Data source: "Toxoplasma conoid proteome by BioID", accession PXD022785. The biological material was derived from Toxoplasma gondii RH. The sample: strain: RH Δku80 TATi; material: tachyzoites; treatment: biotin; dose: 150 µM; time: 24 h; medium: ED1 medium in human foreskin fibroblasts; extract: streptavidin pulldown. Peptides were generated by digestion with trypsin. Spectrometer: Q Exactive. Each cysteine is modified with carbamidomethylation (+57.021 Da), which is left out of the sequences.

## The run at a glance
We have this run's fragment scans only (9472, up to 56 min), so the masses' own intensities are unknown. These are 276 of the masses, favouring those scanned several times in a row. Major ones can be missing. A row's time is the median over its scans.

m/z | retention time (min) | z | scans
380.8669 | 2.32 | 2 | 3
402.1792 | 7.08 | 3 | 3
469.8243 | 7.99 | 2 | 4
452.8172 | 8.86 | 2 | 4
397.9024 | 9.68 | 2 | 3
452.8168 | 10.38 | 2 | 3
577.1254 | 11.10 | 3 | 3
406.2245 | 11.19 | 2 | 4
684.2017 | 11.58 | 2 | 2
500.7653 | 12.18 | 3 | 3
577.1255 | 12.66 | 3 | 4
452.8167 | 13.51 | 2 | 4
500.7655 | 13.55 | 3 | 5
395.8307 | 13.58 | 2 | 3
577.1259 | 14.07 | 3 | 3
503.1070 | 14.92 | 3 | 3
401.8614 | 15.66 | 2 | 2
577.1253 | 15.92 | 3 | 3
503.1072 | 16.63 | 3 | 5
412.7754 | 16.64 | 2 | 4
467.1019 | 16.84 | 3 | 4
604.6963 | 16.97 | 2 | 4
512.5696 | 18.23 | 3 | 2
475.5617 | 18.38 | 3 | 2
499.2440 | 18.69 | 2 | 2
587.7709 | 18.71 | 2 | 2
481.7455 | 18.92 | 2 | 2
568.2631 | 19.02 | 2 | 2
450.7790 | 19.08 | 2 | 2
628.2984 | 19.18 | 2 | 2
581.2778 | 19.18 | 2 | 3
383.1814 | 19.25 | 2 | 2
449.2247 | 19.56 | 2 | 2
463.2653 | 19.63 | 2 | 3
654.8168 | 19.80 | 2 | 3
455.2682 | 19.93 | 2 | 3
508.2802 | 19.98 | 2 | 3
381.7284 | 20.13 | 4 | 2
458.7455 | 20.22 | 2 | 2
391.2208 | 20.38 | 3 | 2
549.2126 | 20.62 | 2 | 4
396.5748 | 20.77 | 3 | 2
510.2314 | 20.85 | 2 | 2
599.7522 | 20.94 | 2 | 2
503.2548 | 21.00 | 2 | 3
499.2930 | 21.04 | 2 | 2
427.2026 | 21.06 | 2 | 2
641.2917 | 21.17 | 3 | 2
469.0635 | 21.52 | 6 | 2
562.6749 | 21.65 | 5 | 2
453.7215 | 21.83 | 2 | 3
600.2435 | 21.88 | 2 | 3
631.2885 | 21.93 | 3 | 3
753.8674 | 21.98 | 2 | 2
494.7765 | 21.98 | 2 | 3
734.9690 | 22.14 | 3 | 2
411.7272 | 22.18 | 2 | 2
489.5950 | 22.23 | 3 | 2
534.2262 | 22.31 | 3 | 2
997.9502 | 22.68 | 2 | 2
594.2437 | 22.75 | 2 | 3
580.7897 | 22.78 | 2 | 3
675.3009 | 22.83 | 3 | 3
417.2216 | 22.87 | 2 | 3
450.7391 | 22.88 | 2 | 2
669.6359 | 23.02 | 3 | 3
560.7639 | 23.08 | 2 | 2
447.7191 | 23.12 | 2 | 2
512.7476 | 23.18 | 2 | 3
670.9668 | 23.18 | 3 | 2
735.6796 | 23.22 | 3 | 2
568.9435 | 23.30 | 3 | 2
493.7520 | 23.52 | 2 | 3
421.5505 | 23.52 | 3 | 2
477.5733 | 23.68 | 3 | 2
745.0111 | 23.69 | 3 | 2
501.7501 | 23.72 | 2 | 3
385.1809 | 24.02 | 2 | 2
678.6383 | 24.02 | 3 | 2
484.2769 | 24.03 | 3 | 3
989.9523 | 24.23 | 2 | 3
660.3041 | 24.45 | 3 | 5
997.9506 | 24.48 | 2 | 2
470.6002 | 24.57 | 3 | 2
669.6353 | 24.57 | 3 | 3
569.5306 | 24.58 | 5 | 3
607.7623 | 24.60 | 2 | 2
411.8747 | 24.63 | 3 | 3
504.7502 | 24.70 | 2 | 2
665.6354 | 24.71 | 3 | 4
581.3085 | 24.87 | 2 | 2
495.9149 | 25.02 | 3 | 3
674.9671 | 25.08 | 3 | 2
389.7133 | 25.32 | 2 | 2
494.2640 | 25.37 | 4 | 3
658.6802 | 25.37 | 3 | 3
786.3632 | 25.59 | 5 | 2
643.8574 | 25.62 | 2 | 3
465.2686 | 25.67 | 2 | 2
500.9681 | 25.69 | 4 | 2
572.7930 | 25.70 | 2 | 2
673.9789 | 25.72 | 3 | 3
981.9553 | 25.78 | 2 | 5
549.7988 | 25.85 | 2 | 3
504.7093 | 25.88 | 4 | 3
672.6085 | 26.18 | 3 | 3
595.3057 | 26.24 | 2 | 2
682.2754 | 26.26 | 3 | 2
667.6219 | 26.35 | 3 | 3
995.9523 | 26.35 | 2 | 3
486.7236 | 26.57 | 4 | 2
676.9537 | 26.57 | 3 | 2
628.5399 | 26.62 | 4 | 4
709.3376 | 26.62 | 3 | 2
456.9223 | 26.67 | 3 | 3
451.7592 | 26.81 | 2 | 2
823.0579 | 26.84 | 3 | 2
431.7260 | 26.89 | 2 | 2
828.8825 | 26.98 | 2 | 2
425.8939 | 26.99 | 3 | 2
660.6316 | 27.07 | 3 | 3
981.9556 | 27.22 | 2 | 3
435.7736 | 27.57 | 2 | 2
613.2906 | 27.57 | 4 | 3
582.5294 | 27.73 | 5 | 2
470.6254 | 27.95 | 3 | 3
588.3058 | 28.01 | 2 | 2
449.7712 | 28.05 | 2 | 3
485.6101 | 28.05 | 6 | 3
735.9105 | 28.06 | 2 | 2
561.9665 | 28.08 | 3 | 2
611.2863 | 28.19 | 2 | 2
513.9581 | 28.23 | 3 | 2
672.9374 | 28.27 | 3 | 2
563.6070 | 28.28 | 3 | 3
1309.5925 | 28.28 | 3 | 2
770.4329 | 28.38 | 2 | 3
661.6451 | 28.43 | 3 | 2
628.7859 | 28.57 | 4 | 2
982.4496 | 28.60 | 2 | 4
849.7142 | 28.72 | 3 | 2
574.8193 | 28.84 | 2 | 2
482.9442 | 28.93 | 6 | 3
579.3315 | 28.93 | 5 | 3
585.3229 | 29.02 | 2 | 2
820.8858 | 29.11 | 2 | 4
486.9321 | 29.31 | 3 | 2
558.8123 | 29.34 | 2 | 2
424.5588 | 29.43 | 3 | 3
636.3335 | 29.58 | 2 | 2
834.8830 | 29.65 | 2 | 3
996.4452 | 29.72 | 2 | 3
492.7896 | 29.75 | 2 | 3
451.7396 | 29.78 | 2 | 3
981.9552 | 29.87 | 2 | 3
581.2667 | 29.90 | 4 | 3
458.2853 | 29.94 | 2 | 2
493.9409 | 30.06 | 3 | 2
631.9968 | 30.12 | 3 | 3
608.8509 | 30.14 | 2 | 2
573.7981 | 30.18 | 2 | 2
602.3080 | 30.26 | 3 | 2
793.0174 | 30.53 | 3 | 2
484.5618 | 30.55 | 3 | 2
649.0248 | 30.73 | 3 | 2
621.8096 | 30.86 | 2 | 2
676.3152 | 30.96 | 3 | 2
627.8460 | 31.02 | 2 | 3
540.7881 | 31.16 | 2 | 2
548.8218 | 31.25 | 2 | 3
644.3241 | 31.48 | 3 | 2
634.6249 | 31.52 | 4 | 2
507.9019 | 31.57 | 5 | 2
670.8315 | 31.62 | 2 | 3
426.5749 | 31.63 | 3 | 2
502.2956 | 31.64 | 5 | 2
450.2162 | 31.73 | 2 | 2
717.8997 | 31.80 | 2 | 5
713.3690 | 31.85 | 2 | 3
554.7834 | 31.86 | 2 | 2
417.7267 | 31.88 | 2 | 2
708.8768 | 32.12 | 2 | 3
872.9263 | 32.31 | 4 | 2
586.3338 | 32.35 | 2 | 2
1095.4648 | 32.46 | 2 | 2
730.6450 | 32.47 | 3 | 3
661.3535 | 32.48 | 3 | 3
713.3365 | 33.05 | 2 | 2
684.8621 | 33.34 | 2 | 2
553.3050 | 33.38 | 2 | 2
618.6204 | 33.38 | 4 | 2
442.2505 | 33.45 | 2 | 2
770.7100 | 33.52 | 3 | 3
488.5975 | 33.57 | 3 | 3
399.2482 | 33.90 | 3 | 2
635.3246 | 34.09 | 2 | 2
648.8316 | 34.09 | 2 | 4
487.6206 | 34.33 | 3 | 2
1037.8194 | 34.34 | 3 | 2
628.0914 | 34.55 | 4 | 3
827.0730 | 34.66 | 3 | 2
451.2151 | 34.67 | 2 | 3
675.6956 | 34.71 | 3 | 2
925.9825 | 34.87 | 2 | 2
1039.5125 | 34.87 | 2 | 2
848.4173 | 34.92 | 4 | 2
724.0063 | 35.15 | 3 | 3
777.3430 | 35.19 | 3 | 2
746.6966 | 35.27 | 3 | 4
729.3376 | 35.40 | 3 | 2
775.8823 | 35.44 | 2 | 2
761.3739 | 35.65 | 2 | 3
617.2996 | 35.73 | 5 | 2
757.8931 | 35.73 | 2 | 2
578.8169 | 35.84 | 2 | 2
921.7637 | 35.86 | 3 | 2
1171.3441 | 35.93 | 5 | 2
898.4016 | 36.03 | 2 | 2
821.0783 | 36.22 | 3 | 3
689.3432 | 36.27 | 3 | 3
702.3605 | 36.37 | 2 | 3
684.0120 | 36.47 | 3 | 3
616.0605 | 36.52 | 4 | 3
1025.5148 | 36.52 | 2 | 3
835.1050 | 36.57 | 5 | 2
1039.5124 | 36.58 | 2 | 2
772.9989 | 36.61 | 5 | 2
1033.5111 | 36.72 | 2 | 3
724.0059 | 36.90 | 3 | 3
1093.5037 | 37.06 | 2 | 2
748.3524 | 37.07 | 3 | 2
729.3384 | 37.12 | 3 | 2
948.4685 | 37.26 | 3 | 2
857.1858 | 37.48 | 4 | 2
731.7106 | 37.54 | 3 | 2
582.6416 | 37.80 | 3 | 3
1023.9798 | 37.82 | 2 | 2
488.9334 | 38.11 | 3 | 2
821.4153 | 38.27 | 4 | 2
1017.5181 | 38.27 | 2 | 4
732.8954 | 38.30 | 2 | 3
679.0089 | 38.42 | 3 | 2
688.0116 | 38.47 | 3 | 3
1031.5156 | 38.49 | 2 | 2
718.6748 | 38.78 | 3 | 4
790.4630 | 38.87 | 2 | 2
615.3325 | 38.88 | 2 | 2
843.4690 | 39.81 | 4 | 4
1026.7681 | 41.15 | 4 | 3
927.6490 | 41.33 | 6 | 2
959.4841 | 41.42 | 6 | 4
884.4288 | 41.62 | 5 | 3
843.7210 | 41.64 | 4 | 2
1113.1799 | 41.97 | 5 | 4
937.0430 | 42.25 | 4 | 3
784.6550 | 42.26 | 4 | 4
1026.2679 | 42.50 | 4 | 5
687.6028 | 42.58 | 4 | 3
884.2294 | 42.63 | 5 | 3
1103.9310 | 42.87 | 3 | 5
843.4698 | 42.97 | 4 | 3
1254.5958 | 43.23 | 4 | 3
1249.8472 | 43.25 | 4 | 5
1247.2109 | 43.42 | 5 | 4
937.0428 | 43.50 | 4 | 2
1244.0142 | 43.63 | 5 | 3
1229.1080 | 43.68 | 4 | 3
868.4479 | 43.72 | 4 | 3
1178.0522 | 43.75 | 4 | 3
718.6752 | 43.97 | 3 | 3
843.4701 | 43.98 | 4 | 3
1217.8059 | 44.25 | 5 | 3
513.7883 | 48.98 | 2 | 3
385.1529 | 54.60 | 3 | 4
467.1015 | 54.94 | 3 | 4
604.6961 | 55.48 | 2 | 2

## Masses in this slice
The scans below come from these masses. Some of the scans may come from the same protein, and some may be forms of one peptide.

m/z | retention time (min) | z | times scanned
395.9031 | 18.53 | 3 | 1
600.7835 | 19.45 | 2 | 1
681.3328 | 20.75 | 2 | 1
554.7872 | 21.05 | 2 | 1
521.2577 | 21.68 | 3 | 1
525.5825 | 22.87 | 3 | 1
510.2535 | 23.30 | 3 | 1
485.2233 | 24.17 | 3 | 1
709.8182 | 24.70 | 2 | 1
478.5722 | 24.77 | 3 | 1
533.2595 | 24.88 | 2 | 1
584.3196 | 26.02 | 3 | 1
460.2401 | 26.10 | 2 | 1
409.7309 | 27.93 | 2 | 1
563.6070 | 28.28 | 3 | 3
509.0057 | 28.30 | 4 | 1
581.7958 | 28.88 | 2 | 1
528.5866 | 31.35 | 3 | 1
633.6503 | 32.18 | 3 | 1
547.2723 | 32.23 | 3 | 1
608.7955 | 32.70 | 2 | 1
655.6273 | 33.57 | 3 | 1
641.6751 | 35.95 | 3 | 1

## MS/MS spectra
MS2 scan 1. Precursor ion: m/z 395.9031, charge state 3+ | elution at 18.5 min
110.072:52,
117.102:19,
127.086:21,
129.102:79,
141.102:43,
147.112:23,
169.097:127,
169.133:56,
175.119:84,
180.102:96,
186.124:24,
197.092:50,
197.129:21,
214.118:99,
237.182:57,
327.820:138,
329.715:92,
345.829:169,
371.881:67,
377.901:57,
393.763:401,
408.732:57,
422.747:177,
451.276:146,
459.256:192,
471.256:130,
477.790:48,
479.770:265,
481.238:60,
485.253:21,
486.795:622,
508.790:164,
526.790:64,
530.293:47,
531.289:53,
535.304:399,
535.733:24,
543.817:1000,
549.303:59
Best candidate: no reliable match

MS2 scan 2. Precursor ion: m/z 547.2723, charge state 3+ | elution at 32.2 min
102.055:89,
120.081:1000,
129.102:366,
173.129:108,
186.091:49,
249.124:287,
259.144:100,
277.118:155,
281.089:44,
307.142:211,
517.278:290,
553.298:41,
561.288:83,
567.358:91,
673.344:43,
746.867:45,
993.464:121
Best candidate: FEELKAEFEPLCK (prob. 0.99)
Annotation: {"120.081": "imm(F)", "129.102": "y1-H2O", "517.278": "y4", "249.124": "a2", "307.142": "y2", "277.118": "b2", "993.464": "y8", "259.144": "y4++", "102.055": "imm(E)", "561.288": "y9++", "746.867": "y12++", "673.344": "y11-H2O++"}

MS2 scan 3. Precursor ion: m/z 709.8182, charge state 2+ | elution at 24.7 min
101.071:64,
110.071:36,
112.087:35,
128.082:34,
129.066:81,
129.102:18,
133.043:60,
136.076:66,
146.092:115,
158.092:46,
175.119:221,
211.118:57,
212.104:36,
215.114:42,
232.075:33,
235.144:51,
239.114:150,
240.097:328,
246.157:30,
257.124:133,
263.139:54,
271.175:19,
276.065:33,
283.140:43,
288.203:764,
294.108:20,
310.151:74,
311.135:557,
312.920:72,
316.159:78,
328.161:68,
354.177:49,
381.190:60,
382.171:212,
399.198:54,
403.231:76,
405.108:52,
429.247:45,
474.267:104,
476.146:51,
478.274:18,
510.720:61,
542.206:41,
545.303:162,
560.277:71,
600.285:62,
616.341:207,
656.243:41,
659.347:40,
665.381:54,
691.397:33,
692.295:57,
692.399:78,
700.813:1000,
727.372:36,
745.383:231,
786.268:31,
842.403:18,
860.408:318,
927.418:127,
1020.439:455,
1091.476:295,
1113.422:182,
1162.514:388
Best candidate: QQAACDEAAADLR (prob. 0.99)
Annotation: {"700.813": "parent-H2O++", "288.203": "y2", "311.135": "b3-NH3", "1020.439": "y9", "1162.514": "y11", "240.097": "b2-NH3", "860.408": "y8", "1091.476": "y10", "745.383": "y7", "175.119": "y1", "382.171": "b4-NH3", "616.341": "y6", "1113.422": "b11-H2O", "545.303": "y5", "239.114": "b2-H2O", "257.124": "b2", "474.267": "y4", "403.231": "y3", "310.151": "b3-H2O", "328.161": "b3", "101.071": "a1", "510.720": "y9++", "133.043": "imm(C(cam))", "381.190": "b4-H2O", "399.198": "b4", "405.108": "int. CDE", "476.146": "int. ACDE", "158.092": "y1-NH3", "656.243": "b6-H2O", "542.206": "b5-NH3", "727.372": "y7-H2O", "112.087": "imm(R-NH3)", "276.065": "int. CD", "232.075": "int. AC", "786.268": "b7-NH3", "271.175": "y2-NH3", "842.403": "y8-H2O"}

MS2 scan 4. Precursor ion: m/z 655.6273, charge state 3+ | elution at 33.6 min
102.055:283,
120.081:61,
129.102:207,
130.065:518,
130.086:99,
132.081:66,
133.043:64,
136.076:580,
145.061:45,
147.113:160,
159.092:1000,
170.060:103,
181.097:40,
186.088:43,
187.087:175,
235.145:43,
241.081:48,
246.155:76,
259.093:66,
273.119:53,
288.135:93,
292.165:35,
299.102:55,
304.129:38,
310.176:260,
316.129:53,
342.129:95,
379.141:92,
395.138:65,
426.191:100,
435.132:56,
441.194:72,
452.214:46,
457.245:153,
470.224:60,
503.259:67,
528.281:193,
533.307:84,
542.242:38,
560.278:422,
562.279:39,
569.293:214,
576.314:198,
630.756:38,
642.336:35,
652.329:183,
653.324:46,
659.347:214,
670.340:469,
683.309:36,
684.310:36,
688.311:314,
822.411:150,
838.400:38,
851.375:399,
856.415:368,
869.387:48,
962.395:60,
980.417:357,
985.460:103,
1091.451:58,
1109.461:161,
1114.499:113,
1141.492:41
Best candidate: KPEDVTWEEYCAFYK (prob. 0.99)
Annotation: {"159.092": "imm(W)", "136.076": "imm(Y)", "670.340": "b6", "851.375": "y6", "856.415": "b7", "980.417": "y7", "688.311": "y5", "102.055": "imm(E)", "310.176": "y2", "569.293": "b5", "129.102": "y1-H2O", "528.281": "y4", "652.329": "b6-H2O", "1109.461": "y8", "147.113": "y1", "457.245": "y3", "1114.499": "b9", "985.460": "b8", "426.191": "y6++", "130.086": "y1-NH3", "342.129": "int. PED", "288.135": "int. TW", "379.141": "int. CAF", "259.093": "int. EE", "395.138": "int. YCA", "133.043": "imm(C(cam))", "120.081": "imm(F)", "470.224": "b4", "1091.451": "y8-H2O", "316.129": "int. WE", "241.081": "int. EE-H2O", "452.214": "b4-H2O", "542.242": "int. PEDVT", "292.165": "y2-H2O"}
Probably mixed in: NAHSATTWSGQYVGGAEAR, charge 3, m/z 654.97; its peaks: b2 186.088, y2 246.155, y5 503.259, y6 560.278, y7 659.347, b7 683.309, y8 822.411, b8 869.387

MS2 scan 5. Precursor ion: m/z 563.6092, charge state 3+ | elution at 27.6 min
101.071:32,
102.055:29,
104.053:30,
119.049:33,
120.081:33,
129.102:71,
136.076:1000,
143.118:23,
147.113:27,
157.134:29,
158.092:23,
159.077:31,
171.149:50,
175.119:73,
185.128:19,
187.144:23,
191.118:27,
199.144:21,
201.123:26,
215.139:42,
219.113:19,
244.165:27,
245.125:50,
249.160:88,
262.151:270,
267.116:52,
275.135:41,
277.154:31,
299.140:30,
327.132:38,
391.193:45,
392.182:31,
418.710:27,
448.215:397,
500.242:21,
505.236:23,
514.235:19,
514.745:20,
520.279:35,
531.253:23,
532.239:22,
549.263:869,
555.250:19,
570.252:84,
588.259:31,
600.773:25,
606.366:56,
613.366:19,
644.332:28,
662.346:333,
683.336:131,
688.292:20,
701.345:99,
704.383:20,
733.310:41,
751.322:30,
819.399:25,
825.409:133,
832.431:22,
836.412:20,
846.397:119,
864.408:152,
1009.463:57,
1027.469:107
Best candidate: ESQKDIYYITGESR (prob. 0.99)
Annotation: {"136.076": "imm(Y)", "549.263": "y5", "448.215": "y4", "662.346": "y6", "262.151": "y2", "864.408": "b7", "825.409": "y7", "683.336": "b6-H2O", "846.397": "b7-H2O", "1027.469": "b8", "701.345": "b6", "249.160": "int. IY-CO", "570.252": "b5-H2O", "175.119": "y1", "1009.463": "b8-H2O", "245.125": "y2-NH3", "391.193": "y3", "215.139": "int. IT", "275.135": "y5++", "327.132": "b3-H2O", "520.279": "int. KDIY", "101.071": "imm(Q)", "392.182": "int. DIY", "588.259": "b5", "277.154": "int. IY", "159.077": "int. TG", "102.055": "a1", "644.332": "y6-H2O", "531.253": "y5-H2O", "505.236": "b8-H2O++", "158.092": "y1-NH3", "187.144": "int. IT-CO", "532.239": "y5-NH3", "836.412": "a7", "514.235": "b8++"}

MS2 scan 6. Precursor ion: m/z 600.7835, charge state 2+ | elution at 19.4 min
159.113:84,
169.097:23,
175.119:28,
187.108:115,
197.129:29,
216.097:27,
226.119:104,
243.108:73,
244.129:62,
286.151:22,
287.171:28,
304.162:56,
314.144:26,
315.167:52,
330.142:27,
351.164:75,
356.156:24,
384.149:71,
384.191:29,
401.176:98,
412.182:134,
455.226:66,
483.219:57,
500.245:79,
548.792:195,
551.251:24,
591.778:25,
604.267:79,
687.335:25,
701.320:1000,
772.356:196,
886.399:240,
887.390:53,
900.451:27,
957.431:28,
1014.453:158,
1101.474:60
Best candidate: VSGANAPGNEER (prob. 0.99)
Annotation: {"701.320": "y6", "886.399": "y8", "772.356": "y7", "1014.453": "y10", "412.182": "b5-NH3", "187.108": "b2", "226.119": "b3-H2O", "159.113": "a2", "500.245": "b6", "604.267": "y5", "351.164": "y6++", "243.108": "int. GAN", "244.129": "b3", "1101.474": "y11", "483.219": "b6-NH3", "304.162": "y2", "315.167": "b4", "287.171": "a4", "175.119": "y1", "957.431": "y9", "330.142": "int. SGAN", "216.097": "int. SGA", "314.144": "int. GANA", "591.778": "parent-H2O++", "551.251": "y11++", "169.097": "b2-H2O", "286.151": "y2-H2O"}

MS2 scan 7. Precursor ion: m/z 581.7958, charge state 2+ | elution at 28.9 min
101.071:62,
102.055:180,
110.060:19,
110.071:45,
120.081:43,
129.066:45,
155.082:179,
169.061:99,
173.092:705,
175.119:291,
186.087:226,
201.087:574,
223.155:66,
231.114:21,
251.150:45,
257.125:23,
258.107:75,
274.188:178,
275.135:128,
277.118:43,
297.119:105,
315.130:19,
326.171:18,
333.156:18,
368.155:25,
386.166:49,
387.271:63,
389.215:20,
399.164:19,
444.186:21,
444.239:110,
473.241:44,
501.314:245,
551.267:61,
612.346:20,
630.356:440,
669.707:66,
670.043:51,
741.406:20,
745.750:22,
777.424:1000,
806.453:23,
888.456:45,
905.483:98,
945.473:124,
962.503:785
Best candidate: AEGQFENIVR (prob. 0.99)
Annotation: {"777.424": "y6", "962.503": "y8", "173.092": "a2", "201.087": "b2", "630.356": "y5", "175.119": "y1", "501.314": "y4", "186.087": "int. GQ", "102.055": "imm(E)", "274.188": "y2", "945.473": "y8-NH3", "444.239": "y7-H2O++", "297.119": "int. EGQ-H2O", "905.483": "y7", "258.107": "b3", "387.271": "y3", "101.071": "imm(Q)", "386.166": "b4", "888.456": "y7-NH3", "473.241": "y8-NH3++", "120.081": "imm(F)", "277.118": "int. FE", "368.155": "b4-H2O", "389.215": "y6++", "612.346": "y5-H2O", "315.130": "int. EGQ", "333.156": "int. GQF"}

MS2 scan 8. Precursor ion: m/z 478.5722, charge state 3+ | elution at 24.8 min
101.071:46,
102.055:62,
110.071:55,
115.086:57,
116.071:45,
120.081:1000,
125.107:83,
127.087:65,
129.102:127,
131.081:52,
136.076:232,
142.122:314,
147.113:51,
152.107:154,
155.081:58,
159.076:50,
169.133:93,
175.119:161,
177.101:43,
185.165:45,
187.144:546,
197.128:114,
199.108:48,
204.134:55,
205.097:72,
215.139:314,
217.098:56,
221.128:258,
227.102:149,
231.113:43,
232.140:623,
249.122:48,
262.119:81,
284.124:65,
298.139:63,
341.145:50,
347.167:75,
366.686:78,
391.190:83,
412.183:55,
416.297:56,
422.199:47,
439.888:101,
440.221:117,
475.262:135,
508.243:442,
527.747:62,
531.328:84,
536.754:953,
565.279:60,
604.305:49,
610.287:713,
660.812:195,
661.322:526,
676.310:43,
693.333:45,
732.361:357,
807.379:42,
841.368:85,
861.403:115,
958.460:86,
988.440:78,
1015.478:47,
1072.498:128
Best candidate: LTFGGPEAGEKDGR (prob. 0.99)
Annotation: {"120.081": "imm(F)", "536.754": "y11++", "610.287": "y12++", "232.140": "y2", "187.144": "a2", "661.322": "y6", "508.243": "y10++", "732.361": "y7", "215.139": "b2", "221.128": "int. TF-CO", "660.812": "y13++", "175.119": "y1", "227.102": "int. PE", "475.262": "y4", "1072.498": "y11", "861.403": "y8", "197.128": "b2-H2O", "958.460": "y9", "262.119": "int. FGG", "366.686": "y7++", "347.167": "y3", "205.097": "int. FG", "284.124": "int. GPE", "127.087": "int. GP-CO", "298.139": "int. PEA", "527.747": "y11-H2O++", "102.055": "imm(E)", "155.081": "int. GP", "341.145": "int. GGPE", "604.305": "y5", "199.108": "int. PE-CO", "249.122": "int. TF", "422.199": "y8-H2O++", "1015.478": "y10", "177.101": "int. FG-CO", "231.113": "int. TF-H2O"}

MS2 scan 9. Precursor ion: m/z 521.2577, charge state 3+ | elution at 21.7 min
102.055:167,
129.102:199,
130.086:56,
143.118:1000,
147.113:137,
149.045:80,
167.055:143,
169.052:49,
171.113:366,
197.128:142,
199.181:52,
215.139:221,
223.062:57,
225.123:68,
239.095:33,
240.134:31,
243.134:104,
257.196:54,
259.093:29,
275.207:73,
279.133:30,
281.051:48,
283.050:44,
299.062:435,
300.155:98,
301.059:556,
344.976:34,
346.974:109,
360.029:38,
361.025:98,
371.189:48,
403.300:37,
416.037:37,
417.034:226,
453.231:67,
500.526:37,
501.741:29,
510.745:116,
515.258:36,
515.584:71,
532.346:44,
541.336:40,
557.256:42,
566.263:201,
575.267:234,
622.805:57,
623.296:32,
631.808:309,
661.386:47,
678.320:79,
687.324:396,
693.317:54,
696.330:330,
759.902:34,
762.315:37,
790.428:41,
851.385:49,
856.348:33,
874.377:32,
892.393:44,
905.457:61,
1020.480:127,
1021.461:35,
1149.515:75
Best candidate: GLELEDDEEEKKK (prob. 0.99)
Annotation: {"143.118": "a2", "687.324": "y11-H2O++", "171.113": "b2", "696.330": "y11++", "631.808": "y10++", "575.267": "y9++", "215.139": "int. LE-CO", "566.263": "y9-H2O++", "129.102": "y1-H2O", "102.055": "imm(E)", "147.113": "y1", "1020.480": "y8", "510.745": "y8++", "243.134": "int. LE", "300.155": "b3", "1149.515": "y9", "275.207": "y2", "515.584": "parent-NH3+++", "225.123": "int. LE-H2O", "453.231": "y7++", "905.457": "y7", "622.805": "y10-H2O++", "130.086": "y1-NH3", "257.196": "y2-H2O", "661.386": "y5", "532.346": "y4", "790.428": "y6", "403.300": "y3", "515.258": "parent-H2O+++", "623.296": "y10-NH3++", "259.093": "int. EE", "501.741": "y8-H2O++"}

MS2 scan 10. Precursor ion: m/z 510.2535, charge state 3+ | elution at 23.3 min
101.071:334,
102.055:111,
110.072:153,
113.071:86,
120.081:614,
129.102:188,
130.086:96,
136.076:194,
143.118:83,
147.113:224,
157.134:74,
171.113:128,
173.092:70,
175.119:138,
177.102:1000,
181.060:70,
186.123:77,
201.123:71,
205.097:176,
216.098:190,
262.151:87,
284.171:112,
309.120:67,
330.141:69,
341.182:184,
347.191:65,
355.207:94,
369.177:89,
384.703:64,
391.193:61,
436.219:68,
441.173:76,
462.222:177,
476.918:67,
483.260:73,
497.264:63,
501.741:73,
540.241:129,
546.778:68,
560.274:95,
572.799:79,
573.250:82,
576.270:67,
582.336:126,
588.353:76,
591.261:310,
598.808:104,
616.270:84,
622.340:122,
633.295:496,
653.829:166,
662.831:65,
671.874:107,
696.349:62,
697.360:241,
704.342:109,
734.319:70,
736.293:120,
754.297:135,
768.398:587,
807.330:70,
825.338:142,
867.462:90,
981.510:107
Best candidate: GFQSQNVADVQAHK (prob. 0.99)
Annotation: {"177.102": "a2", "120.081": "imm(F)", "768.398": "y7", "101.071": "imm(Q)", "697.360": "y6", "147.113": "y1", "216.098": "int. QS", "129.102": "y1-H2O", "205.097": "b2", "653.829": "y12-H2O++", "110.072": "imm(H)", "171.113": "int. VA", "582.336": "y5", "284.171": "y2", "981.510": "y9", "598.808": "y11++", "130.086": "y1-NH3", "355.207": "y3", "867.462": "y8", "143.118": "int. VA-CO", "483.260": "y4", "330.141": "int. SQN", "546.778": "y10-NH3++", "662.831": "y12++", "384.703": "y7++"}

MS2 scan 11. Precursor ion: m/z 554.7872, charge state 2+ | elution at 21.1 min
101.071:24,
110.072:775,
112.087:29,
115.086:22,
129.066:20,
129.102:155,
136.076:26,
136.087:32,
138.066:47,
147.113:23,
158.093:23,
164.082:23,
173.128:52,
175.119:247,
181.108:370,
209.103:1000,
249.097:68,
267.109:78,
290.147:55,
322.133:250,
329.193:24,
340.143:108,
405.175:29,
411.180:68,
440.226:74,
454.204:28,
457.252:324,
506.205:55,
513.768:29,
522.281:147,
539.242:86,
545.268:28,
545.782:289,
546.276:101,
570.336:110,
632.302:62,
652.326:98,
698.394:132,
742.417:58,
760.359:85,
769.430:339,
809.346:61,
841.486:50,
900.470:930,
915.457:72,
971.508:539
Best candidate: HAMAQIPANR (prob. 0.99)
Annotation: {"209.103": "b2", "900.470": "y8", "110.072": "imm(H)", "971.508": "y9", "181.108": "a2", "769.430": "y7", "457.252": "y4", "545.782": "parent-H2O++", "322.133": "b3-H2O", "175.119": "y1", "698.394": "y6", "570.336": "y5", "340.143": "b3", "546.276": "parent-NH3++", "652.326": "b6", "539.242": "b5", "440.226": "y4-NH3", "411.180": "b4", "112.087": "imm(R-NH3)", "101.071": "imm(Q)", "158.093": "y1-NH3"}

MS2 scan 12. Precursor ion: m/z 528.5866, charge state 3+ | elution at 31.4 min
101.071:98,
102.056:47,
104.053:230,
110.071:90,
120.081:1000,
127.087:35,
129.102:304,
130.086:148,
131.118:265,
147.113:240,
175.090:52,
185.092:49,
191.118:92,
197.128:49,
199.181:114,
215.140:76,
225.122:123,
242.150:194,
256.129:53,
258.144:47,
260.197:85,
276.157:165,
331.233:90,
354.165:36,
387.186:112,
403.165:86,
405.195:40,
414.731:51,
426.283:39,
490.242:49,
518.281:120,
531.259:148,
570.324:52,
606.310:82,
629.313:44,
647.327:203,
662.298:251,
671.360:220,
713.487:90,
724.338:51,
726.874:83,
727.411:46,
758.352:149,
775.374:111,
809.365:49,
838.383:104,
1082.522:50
Best candidate: KCLEMFQELEEK (prob. 0.99)
Annotation: {"120.081": "imm(F)", "129.102": "y1-H2O", "662.298": "b5", "147.113": "y1", "104.053": "imm(M)", "647.327": "y5", "276.157": "y2", "758.352": "y6-NH3", "531.259": "b4", "130.086": "y1-NH3", "518.281": "y4", "387.186": "y3-H2O", "775.374": "y6", "101.071": "imm(Q)", "403.165": "int. CLE", "809.365": "b6", "102.056": "imm(E)", "258.144": "y2-H2O", "629.313": "y5-H2O", "405.195": "y3"}

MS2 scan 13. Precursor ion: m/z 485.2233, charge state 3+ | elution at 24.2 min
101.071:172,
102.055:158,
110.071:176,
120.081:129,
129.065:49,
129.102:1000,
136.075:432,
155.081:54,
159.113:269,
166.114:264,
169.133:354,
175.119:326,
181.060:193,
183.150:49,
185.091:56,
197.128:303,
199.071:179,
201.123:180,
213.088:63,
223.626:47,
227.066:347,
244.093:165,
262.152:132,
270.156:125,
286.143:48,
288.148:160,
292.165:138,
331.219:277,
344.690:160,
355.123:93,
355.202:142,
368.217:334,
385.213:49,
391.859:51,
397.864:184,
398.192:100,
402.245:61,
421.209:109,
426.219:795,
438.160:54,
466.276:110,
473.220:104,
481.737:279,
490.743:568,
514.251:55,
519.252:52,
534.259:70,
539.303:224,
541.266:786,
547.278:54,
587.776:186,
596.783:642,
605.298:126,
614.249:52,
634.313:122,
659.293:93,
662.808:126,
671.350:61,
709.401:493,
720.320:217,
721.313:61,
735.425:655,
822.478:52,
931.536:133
Best candidate: EDQTEYLEDRR (prob. 0.99)
Annotation: {"426.219": "y6++", "541.266": "y8++", "596.783": "y9-NH3++", "490.743": "y7++", "136.075": "imm(Y)", "227.066": "b2-H2O", "175.119": "y1", "481.737": "y7-H2O++", "331.219": "y2", "166.114": "y2++", "101.071": "imm(Q)", "244.093": "int. DQ", "288.148": "y4++", "344.690": "y5++", "102.055": "a1", "662.808": "y10++", "605.298": "y9++", "355.123": "b3-H2O", "671.350": "y5-NH3", "223.626": "y3++"}
Probably mixed in: YKEVPVPVHVQR, charge 3, m/z 484.28; its peaks: b2 292.165, y3 402.245, b3 421.209, y4 539.303, y6 735.425

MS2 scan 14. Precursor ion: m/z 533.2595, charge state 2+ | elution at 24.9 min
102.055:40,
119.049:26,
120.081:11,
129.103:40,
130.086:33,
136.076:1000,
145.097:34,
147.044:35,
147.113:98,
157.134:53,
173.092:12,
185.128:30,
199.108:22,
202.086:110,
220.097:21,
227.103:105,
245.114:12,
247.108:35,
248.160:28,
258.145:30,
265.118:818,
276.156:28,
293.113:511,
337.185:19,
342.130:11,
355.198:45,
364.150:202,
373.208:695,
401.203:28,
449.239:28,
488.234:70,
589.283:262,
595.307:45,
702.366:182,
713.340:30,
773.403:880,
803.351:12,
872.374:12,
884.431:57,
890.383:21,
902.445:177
Best candidate: YEAITDPEK (prob. 0.99)
Annotation: {"136.076": "imm(Y)", "773.403": "y7", "265.118": "a2", "373.208": "y3", "293.113": "b2", "589.283": "y5", "364.150": "b3", "702.366": "y6", "902.445": "y8", "227.103": "int. PE", "147.113": "y1", "488.234": "y4", "884.431": "y8-H2O", "157.134": "int. AI-CO", "355.198": "y3-H2O", "102.055": "imm(E)", "129.103": "y1-H2O", "130.086": "y1-NH3", "258.145": "y2-H2O", "185.128": "int. AI", "401.203": "int. AITD", "276.156": "y2", "199.108": "int. PE-CO", "342.130": "int. DPE"}

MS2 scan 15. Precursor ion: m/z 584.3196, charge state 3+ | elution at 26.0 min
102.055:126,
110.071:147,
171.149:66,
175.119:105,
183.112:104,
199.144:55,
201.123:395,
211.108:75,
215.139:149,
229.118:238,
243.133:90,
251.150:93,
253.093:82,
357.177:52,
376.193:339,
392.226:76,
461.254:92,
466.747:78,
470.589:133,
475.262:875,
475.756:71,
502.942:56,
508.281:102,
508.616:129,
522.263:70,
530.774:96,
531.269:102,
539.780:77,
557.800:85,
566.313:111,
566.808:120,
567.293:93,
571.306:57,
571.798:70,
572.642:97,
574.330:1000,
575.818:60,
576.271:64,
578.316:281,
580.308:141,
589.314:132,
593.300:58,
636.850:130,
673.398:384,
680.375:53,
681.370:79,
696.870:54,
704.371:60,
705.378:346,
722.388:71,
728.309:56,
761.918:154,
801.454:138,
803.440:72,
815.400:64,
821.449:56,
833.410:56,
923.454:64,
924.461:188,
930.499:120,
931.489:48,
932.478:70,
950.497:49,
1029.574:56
Best candidate: EVLHDKVEQVVVSNR (prob. 0.99)
Annotation: {"574.330": "y5", "475.262": "y4", "201.123": "a2", "673.398": "y6", "705.378": "y12++", "376.193": "y3", "578.316": "parent-H2O+++", "229.118": "b2", "761.918": "y13++", "110.071": "imm(H)", "580.308": "b10-H2O++", "801.454": "y7", "470.589": "y12+++", "589.314": "b10++", "636.850": "y11++", "508.616": "y13+++ 13C", "102.055": "a1", "930.499": "y8", "175.119": "y1", "508.281": "y13+++", "531.269": "b9-NH3++", "530.774": "b9-H2O++", "251.150": "int. LH", "461.254": "b4-H2O", "253.093": "int. HD", "466.747": "b8-H2O++", "539.780": "b9++", "392.226": "y7-H2O++", "211.108": "b2-H2O", "803.440": "b7-H2O", "722.388": "b6", "932.478": "b8-H2O", "171.149": "int. VV-CO", "576.271": "b5-H2O", "704.371": "b6-H2O", "1029.574": "y9", "821.449": "b7", "199.144": "int. VV", "696.870": "y12-NH3++", "357.177": "int. VEQ", "950.497": "b8"}

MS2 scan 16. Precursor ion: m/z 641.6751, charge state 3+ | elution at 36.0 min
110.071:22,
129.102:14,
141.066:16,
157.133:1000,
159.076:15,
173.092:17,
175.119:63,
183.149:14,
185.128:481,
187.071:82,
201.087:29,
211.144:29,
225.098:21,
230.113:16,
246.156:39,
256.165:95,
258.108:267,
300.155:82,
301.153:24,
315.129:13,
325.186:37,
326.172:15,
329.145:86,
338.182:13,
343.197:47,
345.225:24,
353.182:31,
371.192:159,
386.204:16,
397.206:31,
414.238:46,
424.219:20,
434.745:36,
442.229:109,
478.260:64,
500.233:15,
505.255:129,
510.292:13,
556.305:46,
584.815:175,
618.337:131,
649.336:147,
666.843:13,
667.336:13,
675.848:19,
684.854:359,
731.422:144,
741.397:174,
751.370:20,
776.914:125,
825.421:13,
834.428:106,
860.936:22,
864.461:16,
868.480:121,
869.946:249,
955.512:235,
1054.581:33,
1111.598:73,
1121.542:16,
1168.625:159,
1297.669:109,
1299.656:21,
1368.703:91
Best candidate: AIADALAEGGVSHLICVAR (prob. 0.99)
Annotation: {"157.133": "a2", "185.128": "b2", "684.854": "y13++", "258.108": "int. ADA", "869.946": "y17++", "955.512": "y8", "584.815": "y11++", "741.397": "y14++", "371.192": "b4", "1168.625": "y11", "649.336": "y12++", "731.422": "y6", "618.337": "y5", "505.255": "y4", "776.914": "y15++", "868.480": "y7", "442.229": "b5", "1297.669": "y12", "834.428": "y16++", "256.165": "b3", "1368.703": "y13", "187.071": "int. AD", "300.155": "int. IAD", "1111.598": "y10", "478.260": "y8++", "175.119": "y1", "343.197": "a4", "556.305": "y10++", "246.156": "y2", "434.745": "y7++", "1054.581": "y9", "353.182": "b4-H2O", "201.087": "int. AE", "345.225": "y3", "301.153": "int. GGVS", "860.936": "y17-H2O++", "110.071": "imm(H)", "225.098": "int. SH", "424.219": "b5-H2O", "675.848": "y13-H2O++", "173.092": "int. AE-CO", "159.076": "int. AD-CO", "338.182": "int. SHL", "825.421": "y16-H2O++", "315.129": "int. AEGG"}

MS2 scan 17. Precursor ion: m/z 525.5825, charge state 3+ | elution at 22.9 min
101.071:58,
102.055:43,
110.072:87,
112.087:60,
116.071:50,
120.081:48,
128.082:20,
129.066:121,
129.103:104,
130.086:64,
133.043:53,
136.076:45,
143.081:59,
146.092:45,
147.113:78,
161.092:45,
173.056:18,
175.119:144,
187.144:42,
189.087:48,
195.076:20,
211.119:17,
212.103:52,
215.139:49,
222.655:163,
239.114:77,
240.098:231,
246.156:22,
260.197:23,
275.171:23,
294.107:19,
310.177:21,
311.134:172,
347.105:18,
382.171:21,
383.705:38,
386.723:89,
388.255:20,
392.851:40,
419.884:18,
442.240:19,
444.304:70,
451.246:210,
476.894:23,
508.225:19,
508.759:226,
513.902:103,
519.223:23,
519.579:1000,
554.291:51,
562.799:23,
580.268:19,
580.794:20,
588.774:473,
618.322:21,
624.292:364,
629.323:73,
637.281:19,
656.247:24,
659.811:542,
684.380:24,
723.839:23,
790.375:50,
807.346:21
Relative to scan 3, this peptide measures about 156.10 Da heavier. Shared peaks include that scan's y1. Moved by the same mass, divided by the ion's charge: that scan's y2 to 444.304 (y3 here), y9++ to 588.774 (y10++ here).
Best candidate: QQAACDEAAADLRR (prob. 0.99)
Annotation: {"519.579": "parent-H2O+++", "659.811": "y12++", "588.774": "y10++", "624.292": "y11++", "240.098": "b2-NH3", "508.759": "y9++", "451.246": "y8++", "311.134": "b3-NH3", "222.655": "y3++", "175.119": "y1", "386.723": "y7++", "239.114": "b2-H2O", "444.304": "y3", "112.087": "imm(R-NH3)", "143.081": "int. AA", "101.071": "a1", "133.043": "imm(C(cam))", "102.055": "imm(E)", "656.247": "b6-H2O", "684.380": "y6-NH3", "723.839": "y13++", "382.171": "b4-NH3", "442.240": "y8-H2O++"}

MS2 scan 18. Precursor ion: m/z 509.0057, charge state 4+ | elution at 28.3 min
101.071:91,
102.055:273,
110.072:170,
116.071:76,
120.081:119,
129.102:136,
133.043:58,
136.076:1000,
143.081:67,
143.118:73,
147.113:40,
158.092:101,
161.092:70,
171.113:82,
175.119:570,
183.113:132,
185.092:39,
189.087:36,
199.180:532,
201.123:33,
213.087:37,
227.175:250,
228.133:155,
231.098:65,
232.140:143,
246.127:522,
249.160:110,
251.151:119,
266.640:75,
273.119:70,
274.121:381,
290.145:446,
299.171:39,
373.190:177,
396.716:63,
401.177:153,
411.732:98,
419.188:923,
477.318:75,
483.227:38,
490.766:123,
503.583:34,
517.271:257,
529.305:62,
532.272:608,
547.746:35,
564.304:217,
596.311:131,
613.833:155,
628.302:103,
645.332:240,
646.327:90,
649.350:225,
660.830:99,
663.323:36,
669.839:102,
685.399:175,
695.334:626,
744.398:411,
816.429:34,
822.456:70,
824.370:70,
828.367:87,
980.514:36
Best candidate: IILHMKEDQTEYLEDR (prob. 0.99)
Annotation: {"136.076": "imm(Y)", "419.188": "y3", "695.334": "y5", "532.272": "y4", "175.119": "y1", "199.180": "a2", "290.145": "y2", "102.055": "imm(E)", "227.175": "b2", "110.072": "imm(H)", "401.177": "y3-H2O", "596.311": "b10-H2O++", "490.766": "b8++", "251.151": "int. LH", "669.839": "b11++", "158.092": "y1-NH3", "660.830": "b11-H2O++", "101.071": "imm(Q)", "266.640": "y4++", "477.318": "b4", "824.370": "y6", "273.119": "y2-NH3", "231.098": "int. TE", "213.087": "int. TE-H2O", "980.514": "b8"}

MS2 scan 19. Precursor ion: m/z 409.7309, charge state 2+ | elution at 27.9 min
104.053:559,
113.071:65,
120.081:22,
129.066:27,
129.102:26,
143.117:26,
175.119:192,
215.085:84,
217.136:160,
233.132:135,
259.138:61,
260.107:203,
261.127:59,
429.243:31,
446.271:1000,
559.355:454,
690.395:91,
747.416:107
Best candidate: AGMIGLTR (prob. 0.99)
Annotation: {"446.271": "y4", "104.053": "imm(M)", "559.355": "y5", "260.107": "b3", "175.119": "y1", "747.416": "y7", "690.395": "y6", "259.138": "y2-NH3", "429.243": "y4-NH3", "129.066": "b2"}

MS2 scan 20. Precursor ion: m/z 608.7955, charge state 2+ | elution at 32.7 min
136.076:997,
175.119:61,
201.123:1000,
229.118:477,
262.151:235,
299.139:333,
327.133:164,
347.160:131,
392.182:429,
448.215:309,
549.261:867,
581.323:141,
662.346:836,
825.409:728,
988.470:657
Relative to scan 5, this peptide measures about 472.23 Da lighter. Shared peaks include that scan's y1, y2, y4, y5, y6 and y7. Moved by the same mass: scan 5's b6 to 229.118 (b2 here), b7 to 392.182 (b3 here).
Best candidate: DIYYITGESR (prob. 0.99)
Annotation: {"201.123": "a2", "136.076": "imm(Y)", "549.261": "y5", "662.346": "y6", "825.409": "y7", "988.470": "y8", "229.118": "b2", "392.182": "b3", "299.139": "int. YY-CO", "448.215": "y4", "262.151": "y2", "327.133": "int. YY", "175.119": "y1"}

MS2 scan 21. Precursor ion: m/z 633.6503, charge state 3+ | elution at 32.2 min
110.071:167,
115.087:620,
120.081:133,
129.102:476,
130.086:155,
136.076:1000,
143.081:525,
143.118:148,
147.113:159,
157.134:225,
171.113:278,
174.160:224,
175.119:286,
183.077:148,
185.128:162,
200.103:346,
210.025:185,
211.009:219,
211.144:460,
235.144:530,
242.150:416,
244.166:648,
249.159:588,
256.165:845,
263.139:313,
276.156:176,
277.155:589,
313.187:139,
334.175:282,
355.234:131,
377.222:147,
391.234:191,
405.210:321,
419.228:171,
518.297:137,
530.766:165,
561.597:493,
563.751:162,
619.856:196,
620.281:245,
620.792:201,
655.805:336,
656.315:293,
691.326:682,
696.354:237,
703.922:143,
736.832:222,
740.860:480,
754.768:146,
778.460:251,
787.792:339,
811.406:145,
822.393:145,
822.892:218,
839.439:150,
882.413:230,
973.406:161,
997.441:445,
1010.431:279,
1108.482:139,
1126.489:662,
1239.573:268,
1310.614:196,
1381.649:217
Best candidate: AALYVAAIEDADYKEEK (prob. 0.99)
Annotation: {"136.076": "imm(Y)", "256.165": "b3", "691.326": "y12++", "1126.489": "y9", "115.087": "a2", "277.155": "int. LY", "249.159": "int. LY-CO", "235.144": "int. YV-CO", "143.081": "b2", "740.860": "y13++", "129.102": "y1-H2O", "997.441": "y8", "242.150": "int. VAA", "655.805": "y11++", "405.210": "int. YVAA", "263.139": "int. YV", "334.175": "int. YVA", "171.113": "int. VA", "1239.573": "y10", "696.354": "y5", "882.413": "y7", "157.134": "int. AL-CO", "822.892": "y14++ 13C", "1381.649": "y12", "1310.614": "y11", "391.234": "a4", "276.156": "y2", "419.228": "b4", "185.128": "int. AL", "563.751": "y9++", "147.113": "y1", "130.086": "y1-NH3", "143.118": "int. VA-CO", "822.393": "y14++", "1108.482": "y9-H2O", "518.297": "b5", "355.234": "int. VAAI"}

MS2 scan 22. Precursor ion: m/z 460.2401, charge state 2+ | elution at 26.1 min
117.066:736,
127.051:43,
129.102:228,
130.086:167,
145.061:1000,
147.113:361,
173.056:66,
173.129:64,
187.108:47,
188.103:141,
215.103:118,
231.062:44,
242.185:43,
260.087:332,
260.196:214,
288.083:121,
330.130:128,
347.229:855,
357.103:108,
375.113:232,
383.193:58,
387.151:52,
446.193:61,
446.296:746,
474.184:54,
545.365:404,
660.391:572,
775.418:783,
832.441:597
Best candidate: SGDDVVSLK (prob. 0.99)
Annotation: {"145.061": "b2", "347.229": "y3", "775.418": "y7", "446.296": "y4", "117.066": "a2", "832.441": "y8", "660.391": "y6", "545.365": "y5", "147.113": "y1", "260.087": "b3", "375.113": "b4", "129.102": "y1-H2O", "260.196": "y2", "130.086": "y1-NH3", "330.130": "int. DDV", "288.083": "int. GDD", "215.103": "int. DV", "357.103": "b4-H2O", "173.056": "int. GD", "474.184": "b5", "387.151": "int. GDDV", "187.108": "int. VS", "231.062": "int. DD", "242.185": "y2-H2O", "127.051": "b2-H2O"}

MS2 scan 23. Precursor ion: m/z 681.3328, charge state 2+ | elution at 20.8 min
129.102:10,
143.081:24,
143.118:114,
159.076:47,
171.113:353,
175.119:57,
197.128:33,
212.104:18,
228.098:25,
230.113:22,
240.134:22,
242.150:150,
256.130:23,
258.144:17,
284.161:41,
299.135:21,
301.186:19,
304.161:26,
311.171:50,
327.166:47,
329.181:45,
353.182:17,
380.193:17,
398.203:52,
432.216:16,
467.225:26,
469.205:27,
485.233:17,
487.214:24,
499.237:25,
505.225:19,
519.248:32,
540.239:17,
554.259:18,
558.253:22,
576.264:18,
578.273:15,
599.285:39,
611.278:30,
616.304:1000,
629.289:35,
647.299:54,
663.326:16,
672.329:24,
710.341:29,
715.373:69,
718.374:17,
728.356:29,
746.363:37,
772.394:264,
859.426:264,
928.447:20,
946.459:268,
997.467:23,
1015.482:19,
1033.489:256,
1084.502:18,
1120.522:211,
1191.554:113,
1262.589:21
Best candidate: VAASSSSGVPSQER (prob. 0.99)
Annotation: {"616.304": "y5", "171.113": "b2", "946.459": "y9", "772.394": "y7", "859.426": "y8", "1033.489": "y10", "1120.522": "y11", "242.150": "b3", "143.118": "a2", "1191.554": "y12", "715.373": "y6", "175.119": "y1", "647.299": "b8", "398.203": "b5-H2O", "311.171": "b4-H2O", "159.076": "int. AS", "329.181": "b4", "284.161": "int. VPS", "746.363": "b9", "629.289": "b8-H2O", "197.128": "int. VP", "519.248": "y4", "728.356": "b9-H2O", "304.161": "y2", "672.329": "parent-H2O++", "143.081": "int. AA", "230.113": "int. AAS", "1262.589": "y13", "928.447": "y9-H2O", "1015.482": "y10-H2O", "301.186": "a4", "212.104": "int. AAS-H2O", "718.374": "a9", "485.233": "b6-H2O", "432.216": "y3"}

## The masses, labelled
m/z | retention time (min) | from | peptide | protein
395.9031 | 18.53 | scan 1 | unknown | -
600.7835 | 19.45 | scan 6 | VSGANAPGNEER | DNA replication licensing factor MCM6 (A0A125YGJ7)
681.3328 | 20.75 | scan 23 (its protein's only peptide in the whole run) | VAASSSSGVPSQER | peptidylprolyl isomerase (B9QGZ2) (rests on one peptide)
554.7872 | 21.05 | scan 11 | HAMAQIPANR | 3-oxoacyl-[acyl-carrier-protein] reductase (A0A7J6JU87)
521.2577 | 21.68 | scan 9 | GLELEDDEEEKKK | Heat shock protein 90 (A0A0F7V6Y1)
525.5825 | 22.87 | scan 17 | QQAACDEAAADLRR | 3-oxoacyl-[acyl-carrier-protein] reductase (A0A7J6JU87)
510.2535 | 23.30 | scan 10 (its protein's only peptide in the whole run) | GFQSQNVADVQAHK | NOL1/NOP2/sun family domain-containing protein (B9PTZ1) (rests on one peptide)
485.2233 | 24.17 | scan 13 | EDQTEYLEDRR | Heat shock protein 90 (A0A0F7V6Y1)
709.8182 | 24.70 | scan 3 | QQAACDEAAADLR | 3-oxoacyl-[acyl-carrier-protein] reductase (A0A7J6JU87)
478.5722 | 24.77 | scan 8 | LTFGGPEAGEKDGR | 3-oxoacyl-[acyl-carrier-protein] reductase (A0A7J6JU87)
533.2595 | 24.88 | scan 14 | YEAITDPEK | Heat shock protein 90 (A0A0F7V6Y1)
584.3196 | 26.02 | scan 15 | EVLHDKVEQVVVSNR | Heat shock protein 90 (A0A0F7V6Y1)
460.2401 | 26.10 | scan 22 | SGDDVVSLK | Heat shock protein 90 (A0A0F7V6Y1)
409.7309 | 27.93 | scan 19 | AGMIGLTR | 3-oxoacyl-[acyl-carrier-protein] reductase (A0A7J6JU87)
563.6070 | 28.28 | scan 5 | ESQKDIYYITGESR | Heat shock protein 90 (A0A0F7V6Y1)
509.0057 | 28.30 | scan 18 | IILHMKEDQTEYLEDR | Heat shock protein 90 (A0A0F7V6Y1)
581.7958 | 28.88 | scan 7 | AEGQFENIVR | Heat shock protein 90 (A0A0F7V6Y1)
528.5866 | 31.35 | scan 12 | KCLEMFQELEEK | Heat shock protein 90 (A0A0F7V6Y1)
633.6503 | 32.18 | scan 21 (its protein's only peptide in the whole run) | AALYVAAIEDADYKEEK | Arginine N-methyltransferase 1 (B9QLS1) (rests on one peptide)
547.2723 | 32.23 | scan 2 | FEELKAEFEPLCK | Heat shock protein 90 (A0A0F7V6Y1)
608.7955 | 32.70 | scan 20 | DIYYITGESR | Heat shock protein 90 (A0A0F7V6Y1)
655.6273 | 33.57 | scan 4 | KPEDVTWEEYCAFYK | Heat shock protein 90 (A0A0F7V6Y1)
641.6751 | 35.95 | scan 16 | AIADALAEGGVSHLICVAR | 3-oxoacyl-[acyl-carrier-protein] reductase (A0A7J6JU87)

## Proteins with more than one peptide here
- Scans 2, 4, 5, 7, 9, 12, 13, 14, 15, 18, 20 and 22: 12 peptides of Heat shock protein 90 (BN1205_082150, A0A0F7V6Y1). These scans cover residues 48-56, 162-171, 175-191, 277-291, 396-407, 447-455, 463-476, 525-550 and 554-568 of its 708 residues.
- Scans 3, 8, 11, 16, 17 and 19: 6 peptides of 3-oxoacyl-[acyl-carrier-protein] reductase (TGRH88_059750, A0A7J6JU87). These scans cover residues 119-132, 146-178, 286-293 and 329-338 of its 376 residues.